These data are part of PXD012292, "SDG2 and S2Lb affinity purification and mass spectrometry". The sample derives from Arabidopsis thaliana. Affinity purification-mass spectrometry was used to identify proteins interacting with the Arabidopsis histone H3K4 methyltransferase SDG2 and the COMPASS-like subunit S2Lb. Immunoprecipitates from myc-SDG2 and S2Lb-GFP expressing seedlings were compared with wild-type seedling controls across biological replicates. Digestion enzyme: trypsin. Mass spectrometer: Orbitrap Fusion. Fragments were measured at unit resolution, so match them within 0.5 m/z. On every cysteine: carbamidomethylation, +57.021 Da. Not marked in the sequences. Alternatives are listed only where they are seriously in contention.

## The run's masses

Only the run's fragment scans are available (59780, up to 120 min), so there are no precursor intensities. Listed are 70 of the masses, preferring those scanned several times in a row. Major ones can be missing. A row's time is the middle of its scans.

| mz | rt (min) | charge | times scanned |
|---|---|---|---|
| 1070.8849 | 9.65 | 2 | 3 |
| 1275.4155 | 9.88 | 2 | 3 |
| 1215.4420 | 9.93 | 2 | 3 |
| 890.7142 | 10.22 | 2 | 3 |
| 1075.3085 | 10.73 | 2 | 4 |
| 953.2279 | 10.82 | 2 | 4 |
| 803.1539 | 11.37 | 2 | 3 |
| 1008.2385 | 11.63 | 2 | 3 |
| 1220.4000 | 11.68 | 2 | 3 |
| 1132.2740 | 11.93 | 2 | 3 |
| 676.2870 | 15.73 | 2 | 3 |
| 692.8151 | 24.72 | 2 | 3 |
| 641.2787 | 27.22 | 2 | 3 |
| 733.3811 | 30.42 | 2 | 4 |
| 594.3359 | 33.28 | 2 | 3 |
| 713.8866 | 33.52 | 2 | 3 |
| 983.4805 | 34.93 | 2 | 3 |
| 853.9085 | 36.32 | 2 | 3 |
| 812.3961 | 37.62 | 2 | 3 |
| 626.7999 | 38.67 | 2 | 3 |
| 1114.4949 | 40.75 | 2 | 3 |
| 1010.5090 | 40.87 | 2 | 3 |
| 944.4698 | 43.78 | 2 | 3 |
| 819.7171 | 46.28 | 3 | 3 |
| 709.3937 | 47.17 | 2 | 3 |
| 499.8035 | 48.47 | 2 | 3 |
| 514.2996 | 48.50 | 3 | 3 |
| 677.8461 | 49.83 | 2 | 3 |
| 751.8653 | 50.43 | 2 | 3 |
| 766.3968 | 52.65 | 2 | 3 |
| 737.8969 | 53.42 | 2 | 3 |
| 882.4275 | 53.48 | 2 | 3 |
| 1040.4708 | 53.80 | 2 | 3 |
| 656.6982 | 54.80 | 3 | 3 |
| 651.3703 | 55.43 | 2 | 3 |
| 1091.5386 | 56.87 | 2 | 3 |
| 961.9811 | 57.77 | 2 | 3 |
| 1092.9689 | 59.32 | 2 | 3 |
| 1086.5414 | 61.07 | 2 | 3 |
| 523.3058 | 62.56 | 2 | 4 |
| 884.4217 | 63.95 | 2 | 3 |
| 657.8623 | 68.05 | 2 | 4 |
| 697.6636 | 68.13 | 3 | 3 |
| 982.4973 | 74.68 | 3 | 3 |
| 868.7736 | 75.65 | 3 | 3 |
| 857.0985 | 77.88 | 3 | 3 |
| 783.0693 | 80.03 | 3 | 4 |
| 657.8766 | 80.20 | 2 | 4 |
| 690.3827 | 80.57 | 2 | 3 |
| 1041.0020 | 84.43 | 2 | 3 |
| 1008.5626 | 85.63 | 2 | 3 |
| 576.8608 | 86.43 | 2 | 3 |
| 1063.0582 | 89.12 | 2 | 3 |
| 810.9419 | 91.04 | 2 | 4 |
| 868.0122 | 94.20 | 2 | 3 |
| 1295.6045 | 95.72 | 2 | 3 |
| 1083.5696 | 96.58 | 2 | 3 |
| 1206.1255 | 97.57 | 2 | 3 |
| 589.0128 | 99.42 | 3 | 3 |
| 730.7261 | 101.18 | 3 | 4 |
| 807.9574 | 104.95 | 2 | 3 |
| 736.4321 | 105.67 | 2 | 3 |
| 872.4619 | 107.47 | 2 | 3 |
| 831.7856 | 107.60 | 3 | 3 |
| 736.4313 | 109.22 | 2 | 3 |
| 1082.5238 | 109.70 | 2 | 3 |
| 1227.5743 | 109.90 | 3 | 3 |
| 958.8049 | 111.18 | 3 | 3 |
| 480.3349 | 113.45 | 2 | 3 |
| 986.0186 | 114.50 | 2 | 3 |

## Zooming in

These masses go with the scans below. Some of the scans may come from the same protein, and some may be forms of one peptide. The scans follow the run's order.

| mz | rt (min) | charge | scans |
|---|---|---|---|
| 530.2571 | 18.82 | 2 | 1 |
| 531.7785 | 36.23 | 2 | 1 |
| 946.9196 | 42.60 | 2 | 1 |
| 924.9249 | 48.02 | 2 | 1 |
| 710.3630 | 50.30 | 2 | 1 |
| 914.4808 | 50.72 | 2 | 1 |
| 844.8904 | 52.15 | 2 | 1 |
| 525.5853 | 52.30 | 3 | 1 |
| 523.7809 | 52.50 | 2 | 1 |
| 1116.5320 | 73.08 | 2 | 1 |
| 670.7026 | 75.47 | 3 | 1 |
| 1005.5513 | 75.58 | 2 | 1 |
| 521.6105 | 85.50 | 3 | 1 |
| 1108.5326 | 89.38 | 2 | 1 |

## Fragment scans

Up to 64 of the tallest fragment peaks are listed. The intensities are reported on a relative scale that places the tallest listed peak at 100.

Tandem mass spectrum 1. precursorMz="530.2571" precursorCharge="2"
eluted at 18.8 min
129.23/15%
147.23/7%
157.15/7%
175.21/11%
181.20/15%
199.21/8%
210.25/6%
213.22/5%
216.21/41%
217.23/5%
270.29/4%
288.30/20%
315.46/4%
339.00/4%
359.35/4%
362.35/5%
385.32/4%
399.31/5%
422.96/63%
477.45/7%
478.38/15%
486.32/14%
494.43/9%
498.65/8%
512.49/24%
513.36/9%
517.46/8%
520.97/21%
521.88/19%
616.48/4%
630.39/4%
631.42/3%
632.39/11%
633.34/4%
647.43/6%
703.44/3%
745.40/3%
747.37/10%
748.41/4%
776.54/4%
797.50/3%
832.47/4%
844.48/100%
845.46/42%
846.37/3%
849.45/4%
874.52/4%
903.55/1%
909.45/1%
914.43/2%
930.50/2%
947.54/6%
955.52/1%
Peak identities: 175.21 y1; 288.30 y2; 359.35 y3; 517.46 y5; 632.39 y6; 747.37 y7; 844.48 y8; 422.96 y8^2; 216.21 b2; 630.39 b6; 157.15 y1-H2O; 270.29 y2-H2O; 955.52 y9-NH3; 199.21 b2-NH3; 633.34 y6 iso1; 748.41 y7 iso1; 845.46 y8 iso1
Candidates, best first:
  SQPDDSAALR: 99%
From: Pentatricopeptide repeat-containing protein At3g53700, chloroplastic (MEE40, Q9LFF1)

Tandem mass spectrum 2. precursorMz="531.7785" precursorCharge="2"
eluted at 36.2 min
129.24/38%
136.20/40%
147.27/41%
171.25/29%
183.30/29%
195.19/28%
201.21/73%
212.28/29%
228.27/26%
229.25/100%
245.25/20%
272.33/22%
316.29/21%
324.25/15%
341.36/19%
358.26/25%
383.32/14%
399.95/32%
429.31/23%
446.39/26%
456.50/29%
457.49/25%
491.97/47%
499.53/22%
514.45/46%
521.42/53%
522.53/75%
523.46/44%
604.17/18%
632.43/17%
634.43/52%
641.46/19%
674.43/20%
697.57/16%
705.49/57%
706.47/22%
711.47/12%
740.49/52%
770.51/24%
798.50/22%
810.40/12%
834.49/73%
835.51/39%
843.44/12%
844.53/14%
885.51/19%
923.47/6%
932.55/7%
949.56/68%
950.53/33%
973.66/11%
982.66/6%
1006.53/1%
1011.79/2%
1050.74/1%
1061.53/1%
Peak identities: 147.27 y1; 521.42 y4; 634.43 y5; 705.49 y6; 834.49 y7; 949.56 y8; 229.25 b2; 358.26 b3; 429.31 b4; 129.24 y1-H2O; 932.55 y8-NH3; 201.21 a2; 522.53 precursor-H2O^2; 706.47 y6 iso1; 835.51 y7 iso1; 950.53 y8 iso1
Candidates, best first:
  LDEALNM[Oxidation]LK: 99%
From: Pentatricopeptide repeat-containing protein At3g53700, chloroplastic (MEE40, Q9LFF1)

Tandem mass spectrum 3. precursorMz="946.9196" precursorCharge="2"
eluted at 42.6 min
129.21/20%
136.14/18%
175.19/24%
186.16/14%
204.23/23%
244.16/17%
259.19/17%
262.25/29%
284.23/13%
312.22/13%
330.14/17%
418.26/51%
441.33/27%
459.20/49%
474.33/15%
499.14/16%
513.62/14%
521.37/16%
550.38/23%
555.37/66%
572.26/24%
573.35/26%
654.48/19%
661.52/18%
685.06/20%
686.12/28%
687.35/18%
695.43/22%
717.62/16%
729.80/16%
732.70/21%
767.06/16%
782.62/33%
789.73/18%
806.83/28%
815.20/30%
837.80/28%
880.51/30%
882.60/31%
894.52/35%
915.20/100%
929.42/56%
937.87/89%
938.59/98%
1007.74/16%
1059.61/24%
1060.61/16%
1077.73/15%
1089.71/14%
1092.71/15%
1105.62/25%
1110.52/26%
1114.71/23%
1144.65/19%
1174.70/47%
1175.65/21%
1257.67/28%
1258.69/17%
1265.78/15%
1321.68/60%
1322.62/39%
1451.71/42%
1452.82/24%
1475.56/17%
Peak identities: 175.19 y1; 262.25 y2; 418.26 y4; 555.37 y5; 654.48 y6; 1059.61 y9; 1174.70 y10; 1321.68 y11; 661.52 y11^2; 782.62 y13^2; 882.60 y15^2; 330.14 b3; 459.20 b4; 572.26 b5; 1110.52 b9; 1475.56 b12; 767.06 b13^2; 244.16 y2-H2O; 312.22 b3-H2O; 441.33 b4-H2O; 937.87 precursor-H2O^2; 1060.61 y9 iso1; 1175.65 y10 iso1; 1322.62 y11 iso1
Candidates, best first:
  EAEEIFDEM[Oxidation]EVHGVSR: 99%
From: Pentatricopeptide repeat-containing protein At3g53700, chloroplastic (MEE40, Q9LFF1)

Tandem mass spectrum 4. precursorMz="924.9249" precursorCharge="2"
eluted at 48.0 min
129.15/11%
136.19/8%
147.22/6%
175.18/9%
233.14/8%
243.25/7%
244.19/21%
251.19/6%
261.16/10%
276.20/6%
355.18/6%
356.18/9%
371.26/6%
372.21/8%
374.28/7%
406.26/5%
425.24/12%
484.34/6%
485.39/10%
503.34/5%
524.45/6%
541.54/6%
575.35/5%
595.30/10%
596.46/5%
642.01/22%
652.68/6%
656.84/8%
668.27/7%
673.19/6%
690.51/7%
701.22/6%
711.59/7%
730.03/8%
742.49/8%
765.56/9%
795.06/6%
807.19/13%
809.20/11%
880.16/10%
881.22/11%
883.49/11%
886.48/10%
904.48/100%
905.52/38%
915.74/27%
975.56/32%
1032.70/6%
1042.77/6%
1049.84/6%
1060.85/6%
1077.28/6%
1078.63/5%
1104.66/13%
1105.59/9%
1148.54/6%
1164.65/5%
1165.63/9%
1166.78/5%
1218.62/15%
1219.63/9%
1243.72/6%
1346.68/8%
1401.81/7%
Peak identities: 175.18 y1; 425.24 y3; 524.45 y4; 595.30 y5; 904.48 y8; 975.56 y9; 1104.66 y10; 1218.62 y11; 1346.68 y12; 795.06 y14^2; 261.16 b2; 374.28 b3; 503.34 b4; 886.48 y8-H2O; 243.25 b2-H2O; 356.18 b3-H2O; 485.39 b4-H2O; 233.14 a2; 915.74 precursor-H2O^2; 136.19 immonium Y; 905.52 y8 iso1; 1105.59 y10 iso1; 1219.63 y11 iso1
Candidates, best first:
  EMLEQNEAPPDAVSYR: 99%
From: Pentatricopeptide repeat-containing protein At3g53700, chloroplastic (MEE40, Q9LFF1)

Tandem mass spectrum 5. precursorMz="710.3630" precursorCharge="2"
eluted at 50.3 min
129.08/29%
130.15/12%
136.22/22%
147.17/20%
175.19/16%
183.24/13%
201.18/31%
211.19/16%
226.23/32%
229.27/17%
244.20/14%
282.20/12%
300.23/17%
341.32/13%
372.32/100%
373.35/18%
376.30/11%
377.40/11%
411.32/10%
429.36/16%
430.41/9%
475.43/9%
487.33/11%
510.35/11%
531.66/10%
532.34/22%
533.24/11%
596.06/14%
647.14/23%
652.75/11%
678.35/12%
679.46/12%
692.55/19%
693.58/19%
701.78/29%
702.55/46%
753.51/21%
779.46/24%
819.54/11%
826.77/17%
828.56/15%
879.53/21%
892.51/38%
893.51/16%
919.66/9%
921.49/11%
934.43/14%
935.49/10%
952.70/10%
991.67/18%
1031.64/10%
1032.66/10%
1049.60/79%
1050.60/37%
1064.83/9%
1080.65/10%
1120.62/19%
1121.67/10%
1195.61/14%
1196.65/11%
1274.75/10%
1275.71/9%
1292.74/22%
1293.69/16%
Peak identities: 175.19 y1; 779.46 y6; 892.51 y7; 991.67 y8; 1120.62 y9; 201.18 b2; 300.23 b3; 429.36 b4; 1031.64 b9; 372.32 y3-NH3; 183.24 b2-H2O; 282.20 b3-H2O; 411.32 b4-H2O; 510.35 b5-H2O; 373.35 y3-NH3 iso1; 893.51 y7 iso1; 1121.67 y9 iso1
Candidates, best first:
  EAVEVLDQM[Oxidation]ITR: 99%
From: Pentatricopeptide repeat-containing protein At3g53700, chloroplastic (MEE40, Q9LFF1)

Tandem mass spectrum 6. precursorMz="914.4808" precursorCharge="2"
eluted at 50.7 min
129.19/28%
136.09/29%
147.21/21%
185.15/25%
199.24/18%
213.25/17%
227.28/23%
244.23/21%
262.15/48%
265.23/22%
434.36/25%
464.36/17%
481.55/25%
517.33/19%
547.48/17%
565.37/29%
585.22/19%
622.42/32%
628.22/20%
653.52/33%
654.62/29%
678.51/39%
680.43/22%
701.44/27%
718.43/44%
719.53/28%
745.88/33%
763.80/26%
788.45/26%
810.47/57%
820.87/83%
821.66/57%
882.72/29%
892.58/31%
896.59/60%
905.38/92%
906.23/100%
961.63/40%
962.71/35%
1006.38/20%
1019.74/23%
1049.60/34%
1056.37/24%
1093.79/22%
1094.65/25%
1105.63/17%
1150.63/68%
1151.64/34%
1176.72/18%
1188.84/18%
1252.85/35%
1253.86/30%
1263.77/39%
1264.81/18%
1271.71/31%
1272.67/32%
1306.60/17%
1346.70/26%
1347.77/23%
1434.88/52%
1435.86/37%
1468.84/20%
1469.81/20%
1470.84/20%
Peak identities: 262.15 y2; 464.36 y4; 622.42 y6; 1049.60 y10; 1150.63 y11; 1263.77 y12; 565.37 b5; 678.51 b6; 892.58 b8; 244.23 y2-H2O; 517.33 y5-H2O; 547.48 b5-H2O; 1188.84 b11-H2O; 1434.88 b14-NH3; 905.38 precursor-H2O^2; 1151.64 y11 iso1; 1264.81 y12 iso1; 1435.86 b14-NH3 iso1
Candidates, best first:
  LSLNHLTLQSVSASDSR: 90%
From: Phosphomevalonate kinase, peroxisomal (PMK, Q9C6T1)

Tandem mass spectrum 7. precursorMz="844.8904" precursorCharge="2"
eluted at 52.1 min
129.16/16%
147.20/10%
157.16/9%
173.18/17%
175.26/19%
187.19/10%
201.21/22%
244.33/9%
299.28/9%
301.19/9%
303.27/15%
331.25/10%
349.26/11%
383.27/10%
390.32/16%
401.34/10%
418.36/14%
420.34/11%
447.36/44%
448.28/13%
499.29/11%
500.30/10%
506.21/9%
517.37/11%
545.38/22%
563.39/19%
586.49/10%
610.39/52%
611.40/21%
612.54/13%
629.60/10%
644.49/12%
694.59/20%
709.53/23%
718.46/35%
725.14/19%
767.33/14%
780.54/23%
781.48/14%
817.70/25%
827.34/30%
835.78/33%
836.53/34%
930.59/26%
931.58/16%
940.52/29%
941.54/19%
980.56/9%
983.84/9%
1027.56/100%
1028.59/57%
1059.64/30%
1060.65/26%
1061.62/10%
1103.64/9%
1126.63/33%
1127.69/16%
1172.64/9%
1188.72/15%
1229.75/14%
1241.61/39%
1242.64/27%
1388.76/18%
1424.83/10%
Peak identities: 175.26 y1; 303.27 y2; 390.32 y3; 447.36 y4; 610.39 y5; 709.53 y6; 780.54 y7; 940.52 y8; 1027.56 y9; 1126.63 y10; 1241.61 y11; 1388.76 y12; 157.16 b2; 244.33 b3; 301.19 b4; 448.28 b5; 563.39 b6; 980.56 b10; 545.38 b6-H2O; 644.49 b7-H2O; 129.16 a2; 420.34 a5; 835.78 precursor-H2O^2; 611.40 y5 iso1; 781.48 y7 iso1; 941.54 y8 iso1; 1028.59 y9 iso1; 1127.69 y10 iso1
Candidates, best first:
  VGSGFDVSCAVYGSQR: 99%
From: Phosphomevalonate kinase, peroxisomal (PMK, Q9C6T1)

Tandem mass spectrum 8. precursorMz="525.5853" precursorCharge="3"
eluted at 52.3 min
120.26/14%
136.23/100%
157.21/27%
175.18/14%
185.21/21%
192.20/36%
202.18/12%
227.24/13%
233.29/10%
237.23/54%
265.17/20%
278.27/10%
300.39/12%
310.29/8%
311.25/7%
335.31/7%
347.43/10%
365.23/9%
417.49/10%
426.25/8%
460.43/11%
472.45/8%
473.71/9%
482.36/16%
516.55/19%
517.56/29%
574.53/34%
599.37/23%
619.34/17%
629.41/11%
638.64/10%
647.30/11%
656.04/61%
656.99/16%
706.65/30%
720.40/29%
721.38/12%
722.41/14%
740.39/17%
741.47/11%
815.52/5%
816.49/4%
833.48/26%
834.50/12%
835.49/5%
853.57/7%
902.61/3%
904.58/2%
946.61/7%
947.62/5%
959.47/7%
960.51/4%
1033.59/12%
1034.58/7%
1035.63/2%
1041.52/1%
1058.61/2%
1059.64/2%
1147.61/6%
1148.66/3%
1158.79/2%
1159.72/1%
Peak identities: 175.18 y1; 335.31 y2; 482.36 y3; 619.34 y4; 720.40 y5; 833.48 y6; 417.49 y6^2; 946.61 y7; 473.71 y7^2; 1033.59 y8; 517.56 y8^2; 1147.61 y9; 574.53 y9^2; 656.04 y10^2; 706.65 y11^2; 265.17 b2; 629.41 b5; 157.21 y1-H2O; 815.52 y6-H2O; 237.23 a2; 310.29 y4^2 or y7-H2O^3; 120.26 immonium F; 136.23 immonium Y; 721.38 y5 iso1; 834.50 y6 iso1; 947.62 y7 iso1; 1034.58 y8 iso1; 1148.66 y9 iso1
Candidates, best first:
  YTYNSLLTHFCR: 99%
From: Pentatricopeptide repeat-containing protein At3g53700, chloroplastic (MEE40, Q9LFF1)

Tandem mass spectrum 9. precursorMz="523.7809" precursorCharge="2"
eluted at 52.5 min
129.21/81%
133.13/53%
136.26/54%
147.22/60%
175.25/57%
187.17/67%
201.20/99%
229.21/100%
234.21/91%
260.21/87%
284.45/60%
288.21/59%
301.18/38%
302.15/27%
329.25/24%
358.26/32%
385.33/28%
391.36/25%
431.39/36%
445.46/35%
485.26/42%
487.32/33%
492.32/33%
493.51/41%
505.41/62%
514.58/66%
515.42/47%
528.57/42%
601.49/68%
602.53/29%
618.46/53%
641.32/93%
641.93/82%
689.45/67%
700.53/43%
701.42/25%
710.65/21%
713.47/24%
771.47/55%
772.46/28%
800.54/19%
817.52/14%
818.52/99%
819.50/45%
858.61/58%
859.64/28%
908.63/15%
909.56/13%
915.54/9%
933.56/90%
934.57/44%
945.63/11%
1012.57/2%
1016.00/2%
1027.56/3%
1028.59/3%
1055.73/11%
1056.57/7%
Against scan 2, this peptide measures about 16.00 Da lighter. The peaks in common include that scan's b2, b3 and y1. Shifted by that mass: that scan's y4 to 505.41, y5 to 618.46, y6 to 689.45, y7 to 818.52, y8 to 933.56.
Peak identities: 147.22 y1; 260.21 y2; 391.36 y3; 505.41 y4; 618.46 y5; 689.45 y6; 818.52 y7; 933.56 y8; 229.21 b2; 358.26 b3; 129.21 y1-H2O; 800.54 y7-H2O; 915.54 y8-H2O; 201.20 a2; 514.58 precursor-H2O^2; 819.50 y7 iso1; 934.57 y8 iso1
Candidates, best first:
  LDEALNMLK: 99%
From: Pentatricopeptide repeat-containing protein At3g53700, chloroplastic (MEE40, Q9LFF1)

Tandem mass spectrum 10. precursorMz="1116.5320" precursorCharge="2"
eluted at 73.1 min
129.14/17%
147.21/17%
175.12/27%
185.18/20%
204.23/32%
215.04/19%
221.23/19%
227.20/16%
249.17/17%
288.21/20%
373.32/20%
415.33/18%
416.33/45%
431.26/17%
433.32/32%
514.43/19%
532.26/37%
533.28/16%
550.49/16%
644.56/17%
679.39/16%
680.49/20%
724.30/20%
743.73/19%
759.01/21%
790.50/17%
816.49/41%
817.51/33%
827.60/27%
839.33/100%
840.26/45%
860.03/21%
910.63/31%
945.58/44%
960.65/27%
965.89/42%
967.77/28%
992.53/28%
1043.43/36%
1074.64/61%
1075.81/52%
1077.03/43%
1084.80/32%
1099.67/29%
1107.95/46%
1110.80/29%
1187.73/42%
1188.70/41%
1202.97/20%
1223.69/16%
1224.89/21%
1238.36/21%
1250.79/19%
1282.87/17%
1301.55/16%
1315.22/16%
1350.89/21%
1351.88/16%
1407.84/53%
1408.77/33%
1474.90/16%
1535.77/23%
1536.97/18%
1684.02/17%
Peak identities: 175.12 y1; 288.21 y2; 416.33 y4; 644.56 y6; 816.49 y8; 945.58 y9; 1074.64 y10; 1187.73 y11; 1350.89 y12; 1407.84 y13; 1535.77 y14; 992.53 y18^2; 249.17 b2; 550.49 b5; 514.43 y5-NH3; 433.32 b4-H2O; 679.39 b6-H2O; 221.23 a2; 1107.95 precursor-H2O^2; 1075.81 y10 iso1; 1351.88 y12 iso1; 1408.77 y13 iso1
Candidates, best first:
  TFTTVM[Oxidation]QGYIEEGDLDGALR: 99%
From: Pentatricopeptide repeat-containing protein At3g53700, chloroplastic (MEE40, Q9LFF1)

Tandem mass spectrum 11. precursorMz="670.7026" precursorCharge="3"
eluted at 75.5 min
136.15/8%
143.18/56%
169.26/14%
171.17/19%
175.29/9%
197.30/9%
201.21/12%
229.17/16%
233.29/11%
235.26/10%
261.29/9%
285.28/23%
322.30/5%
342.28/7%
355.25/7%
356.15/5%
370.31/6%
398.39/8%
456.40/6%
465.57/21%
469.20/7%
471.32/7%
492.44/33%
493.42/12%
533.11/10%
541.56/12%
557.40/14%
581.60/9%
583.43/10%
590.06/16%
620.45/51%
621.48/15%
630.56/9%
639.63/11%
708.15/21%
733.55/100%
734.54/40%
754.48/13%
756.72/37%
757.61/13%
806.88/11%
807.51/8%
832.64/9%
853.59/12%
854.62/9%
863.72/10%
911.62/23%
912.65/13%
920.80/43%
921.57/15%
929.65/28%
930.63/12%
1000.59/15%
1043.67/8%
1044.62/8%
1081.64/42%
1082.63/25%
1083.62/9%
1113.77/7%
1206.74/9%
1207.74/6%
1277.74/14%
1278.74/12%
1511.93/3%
Peak identities: 175.29 y1; 322.30 y2; 492.44 y4; 620.45 y5; 733.55 y6; 832.64 y7; 929.65 y8; 465.57 y8^2; 1043.67 y9; 1206.74 y10; 708.15 y12^2; 1511.93 y13; 756.72 y13^2; 806.88 y14^2; 863.72 y15^2; 920.80 y16^2; 171.17 b2; 285.28 b3; 398.39 b4; 1081.64 b10; 541.56 b10^2; 590.06 b11^2; 143.18 a2; 370.31 a4; 471.32 a5; 630.56 b12-H2O^2 or y11-H2O^2; 639.63 y11^2 or b12^2; 911.62 y8-H2O or y16-H2O^2; 1277.74 y11 or b12; 136.15 immonium Y; 493.42 y4 iso1; 621.48 y5 iso1; 734.54 y6 iso1; 930.63 y8 iso1; 1082.63 b10 iso1; 1207.74 y10 iso1
Candidates, best first:
  GINLTPHAYNPVIQGLFR: 99%
From: Pentatricopeptide repeat-containing protein At3g53700, chloroplastic (MEE40, Q9LFF1)

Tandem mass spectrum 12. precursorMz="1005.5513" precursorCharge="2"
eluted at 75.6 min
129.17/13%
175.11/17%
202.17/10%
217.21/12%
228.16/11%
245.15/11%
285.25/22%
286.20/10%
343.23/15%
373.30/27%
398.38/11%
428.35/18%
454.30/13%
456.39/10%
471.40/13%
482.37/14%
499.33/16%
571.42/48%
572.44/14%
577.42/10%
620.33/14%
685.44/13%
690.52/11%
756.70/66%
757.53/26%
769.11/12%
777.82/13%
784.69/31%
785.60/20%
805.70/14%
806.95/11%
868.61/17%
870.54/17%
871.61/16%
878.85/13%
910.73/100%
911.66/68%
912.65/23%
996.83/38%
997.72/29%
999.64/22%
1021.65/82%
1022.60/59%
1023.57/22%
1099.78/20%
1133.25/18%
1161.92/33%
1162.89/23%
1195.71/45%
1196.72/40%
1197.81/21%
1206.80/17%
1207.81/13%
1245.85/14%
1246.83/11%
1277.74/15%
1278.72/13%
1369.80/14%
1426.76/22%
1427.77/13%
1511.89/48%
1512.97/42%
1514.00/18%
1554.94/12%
The same neutral mass as scan 11, at another charge and at about the same time. The peaks in common include scan 11's b3, b4, y1, y5, y10, y13 and y13^2.
Peak identities: 175.11 y1; 620.33 y5; 1206.80 y10; 1511.89 y13; 756.70 y13^2; 285.25 b3; 398.38 b4; 499.33 b5; 482.37 b5-NH3; 471.40 a5; 1277.74 y11 or b12; 996.83 precursor-H2O^2; 1207.81 y10 iso1; 1512.97 y13 iso1
Candidates, best first:
  GINLTPHAYNPVIQGLFR: 90%
From: Pentatricopeptide repeat-containing protein At3g53700, chloroplastic (MEE40, Q9LFF1)

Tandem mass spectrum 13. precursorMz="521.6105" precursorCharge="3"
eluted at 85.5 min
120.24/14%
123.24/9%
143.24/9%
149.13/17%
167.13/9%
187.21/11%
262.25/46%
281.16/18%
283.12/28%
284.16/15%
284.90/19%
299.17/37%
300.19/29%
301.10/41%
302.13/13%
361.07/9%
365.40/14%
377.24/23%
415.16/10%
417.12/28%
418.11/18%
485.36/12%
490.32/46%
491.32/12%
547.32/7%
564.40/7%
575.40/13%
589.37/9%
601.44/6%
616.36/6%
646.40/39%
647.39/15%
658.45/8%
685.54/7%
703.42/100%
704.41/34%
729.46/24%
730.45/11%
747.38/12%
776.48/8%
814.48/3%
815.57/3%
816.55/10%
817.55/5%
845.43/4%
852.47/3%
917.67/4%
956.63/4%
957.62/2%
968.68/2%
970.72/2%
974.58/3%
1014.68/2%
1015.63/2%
Peak identities: 262.25 y2; 377.24 y3; 490.32 y4; 589.37 y5; 703.42 y7; 816.55 y8; 575.40 b5; 747.38 b7; 974.58 b10; 729.46 b7-H2O; 365.40 b7-H2O^2; 956.63 b10-H2O; 547.32 a5; 646.40 y6 or b6; 491.32 y4 iso1; 704.41 y7 iso1; 730.45 b7-H2O iso1; 817.55 y8 iso1; 957.62 b10-H2O iso1
Candidates, best first:
  FQDALATLGGVLDSR: 99%
From: Pentatricopeptide repeat-containing protein At3g53700, chloroplastic (MEE40, Q9LFF1)

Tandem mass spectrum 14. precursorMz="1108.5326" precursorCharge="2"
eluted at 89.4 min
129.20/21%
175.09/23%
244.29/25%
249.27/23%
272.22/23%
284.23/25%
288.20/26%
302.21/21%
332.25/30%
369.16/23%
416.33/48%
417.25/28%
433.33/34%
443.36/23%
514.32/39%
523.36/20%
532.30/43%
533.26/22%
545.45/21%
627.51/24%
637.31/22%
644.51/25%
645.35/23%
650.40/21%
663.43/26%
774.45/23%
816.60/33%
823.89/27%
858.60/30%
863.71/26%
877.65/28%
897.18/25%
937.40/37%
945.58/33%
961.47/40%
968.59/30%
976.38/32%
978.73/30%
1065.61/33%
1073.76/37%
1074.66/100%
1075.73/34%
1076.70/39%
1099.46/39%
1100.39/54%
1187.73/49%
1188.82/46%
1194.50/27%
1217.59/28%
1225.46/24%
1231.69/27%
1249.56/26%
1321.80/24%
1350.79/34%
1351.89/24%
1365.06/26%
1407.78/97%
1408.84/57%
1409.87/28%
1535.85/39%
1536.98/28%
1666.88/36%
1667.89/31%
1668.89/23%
Relative to scan 10, this peptide measures about 16.00 Da lighter. Recurring here: that scan's y6, y8, y9, y10, y11, y12, y13 and y14.
Peak identities: 175.09 y1; 288.20 y2; 416.33 y4; 644.51 y6; 816.60 y8; 945.58 y9; 1074.66 y10; 1187.73 y11; 1350.79 y12; 1407.78 y13; 1535.85 y14; 1666.88 y15; 249.27 b2; 627.51 y6-NH3; 332.25 b3-H2O; 433.33 b4-H2O; 532.30 b5-H2O; 663.43 b6-H2O; 1099.46 precursor-H2O^2; 1075.73 y10 iso1; 1188.82 y11 iso1; 1351.89 y12 iso1; 1408.84 y13 iso1; 1536.98 y14 iso1; 1667.89 y15 iso1
Candidates, best first:
  TFTTVMQGYIEEGDLDGALR: 99%
From: Pentatricopeptide repeat-containing protein At3g53700, chloroplastic (MEE40, Q9LFF1)

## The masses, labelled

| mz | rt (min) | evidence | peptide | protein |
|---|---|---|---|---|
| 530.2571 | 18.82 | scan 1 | SQPDDSAALR | MEE40 |
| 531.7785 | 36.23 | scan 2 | LDEALNM[Oxidation]LK | MEE40 |
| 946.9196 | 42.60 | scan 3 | EAEEIFDEM[Oxidation]EVHGVSR | MEE40 |
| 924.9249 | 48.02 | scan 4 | EMLEQNEAPPDAVSYR | MEE40 |
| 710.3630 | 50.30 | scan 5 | EAVEVLDQM[Oxidation]ITR | MEE40 |
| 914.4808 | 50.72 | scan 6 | LSLNHLTLQSVSASDSR | PMK |
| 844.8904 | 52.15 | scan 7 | VGSGFDVSCAVYGSQR | PMK |
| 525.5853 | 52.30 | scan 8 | YTYNSLLTHFCR | MEE40 |
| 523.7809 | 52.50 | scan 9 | LDEALNMLK | MEE40 |
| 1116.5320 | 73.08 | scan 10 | TFTTVM[Oxidation]QGYIEEGDLDGALR | MEE40 |
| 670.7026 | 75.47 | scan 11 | GINLTPHAYNPVIQGLFR | MEE40 |
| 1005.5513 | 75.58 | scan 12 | GINLTPHAYNPVIQGLFR | MEE40 |
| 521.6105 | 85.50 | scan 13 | FQDALATLGGVLDSR | MEE40 |
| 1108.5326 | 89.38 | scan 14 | TFTTVMQGYIEEGDLDGALR | MEE40 |

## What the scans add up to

- Scans 1, 2, 3, 4, 5, 8, 9, 10, 11, 12, 13 and 14: 9 peptides of Pentatricopeptide repeat-containing protein At3g53700, chloroplastic (MEE40, Q9LFF1). These scans cover residues 59-68, 226-245, 348-359, 451-459, 488-503, 541-552, 605-622, 635-650 and 731-745 of its 754 residues.
- Scans 6 and 7: 2 peptides of Phosphomevalonate kinase, peroxisomal (PMK, Q9C6T1). These scans cover residues 73-89 and 237-252 of its 505 residues.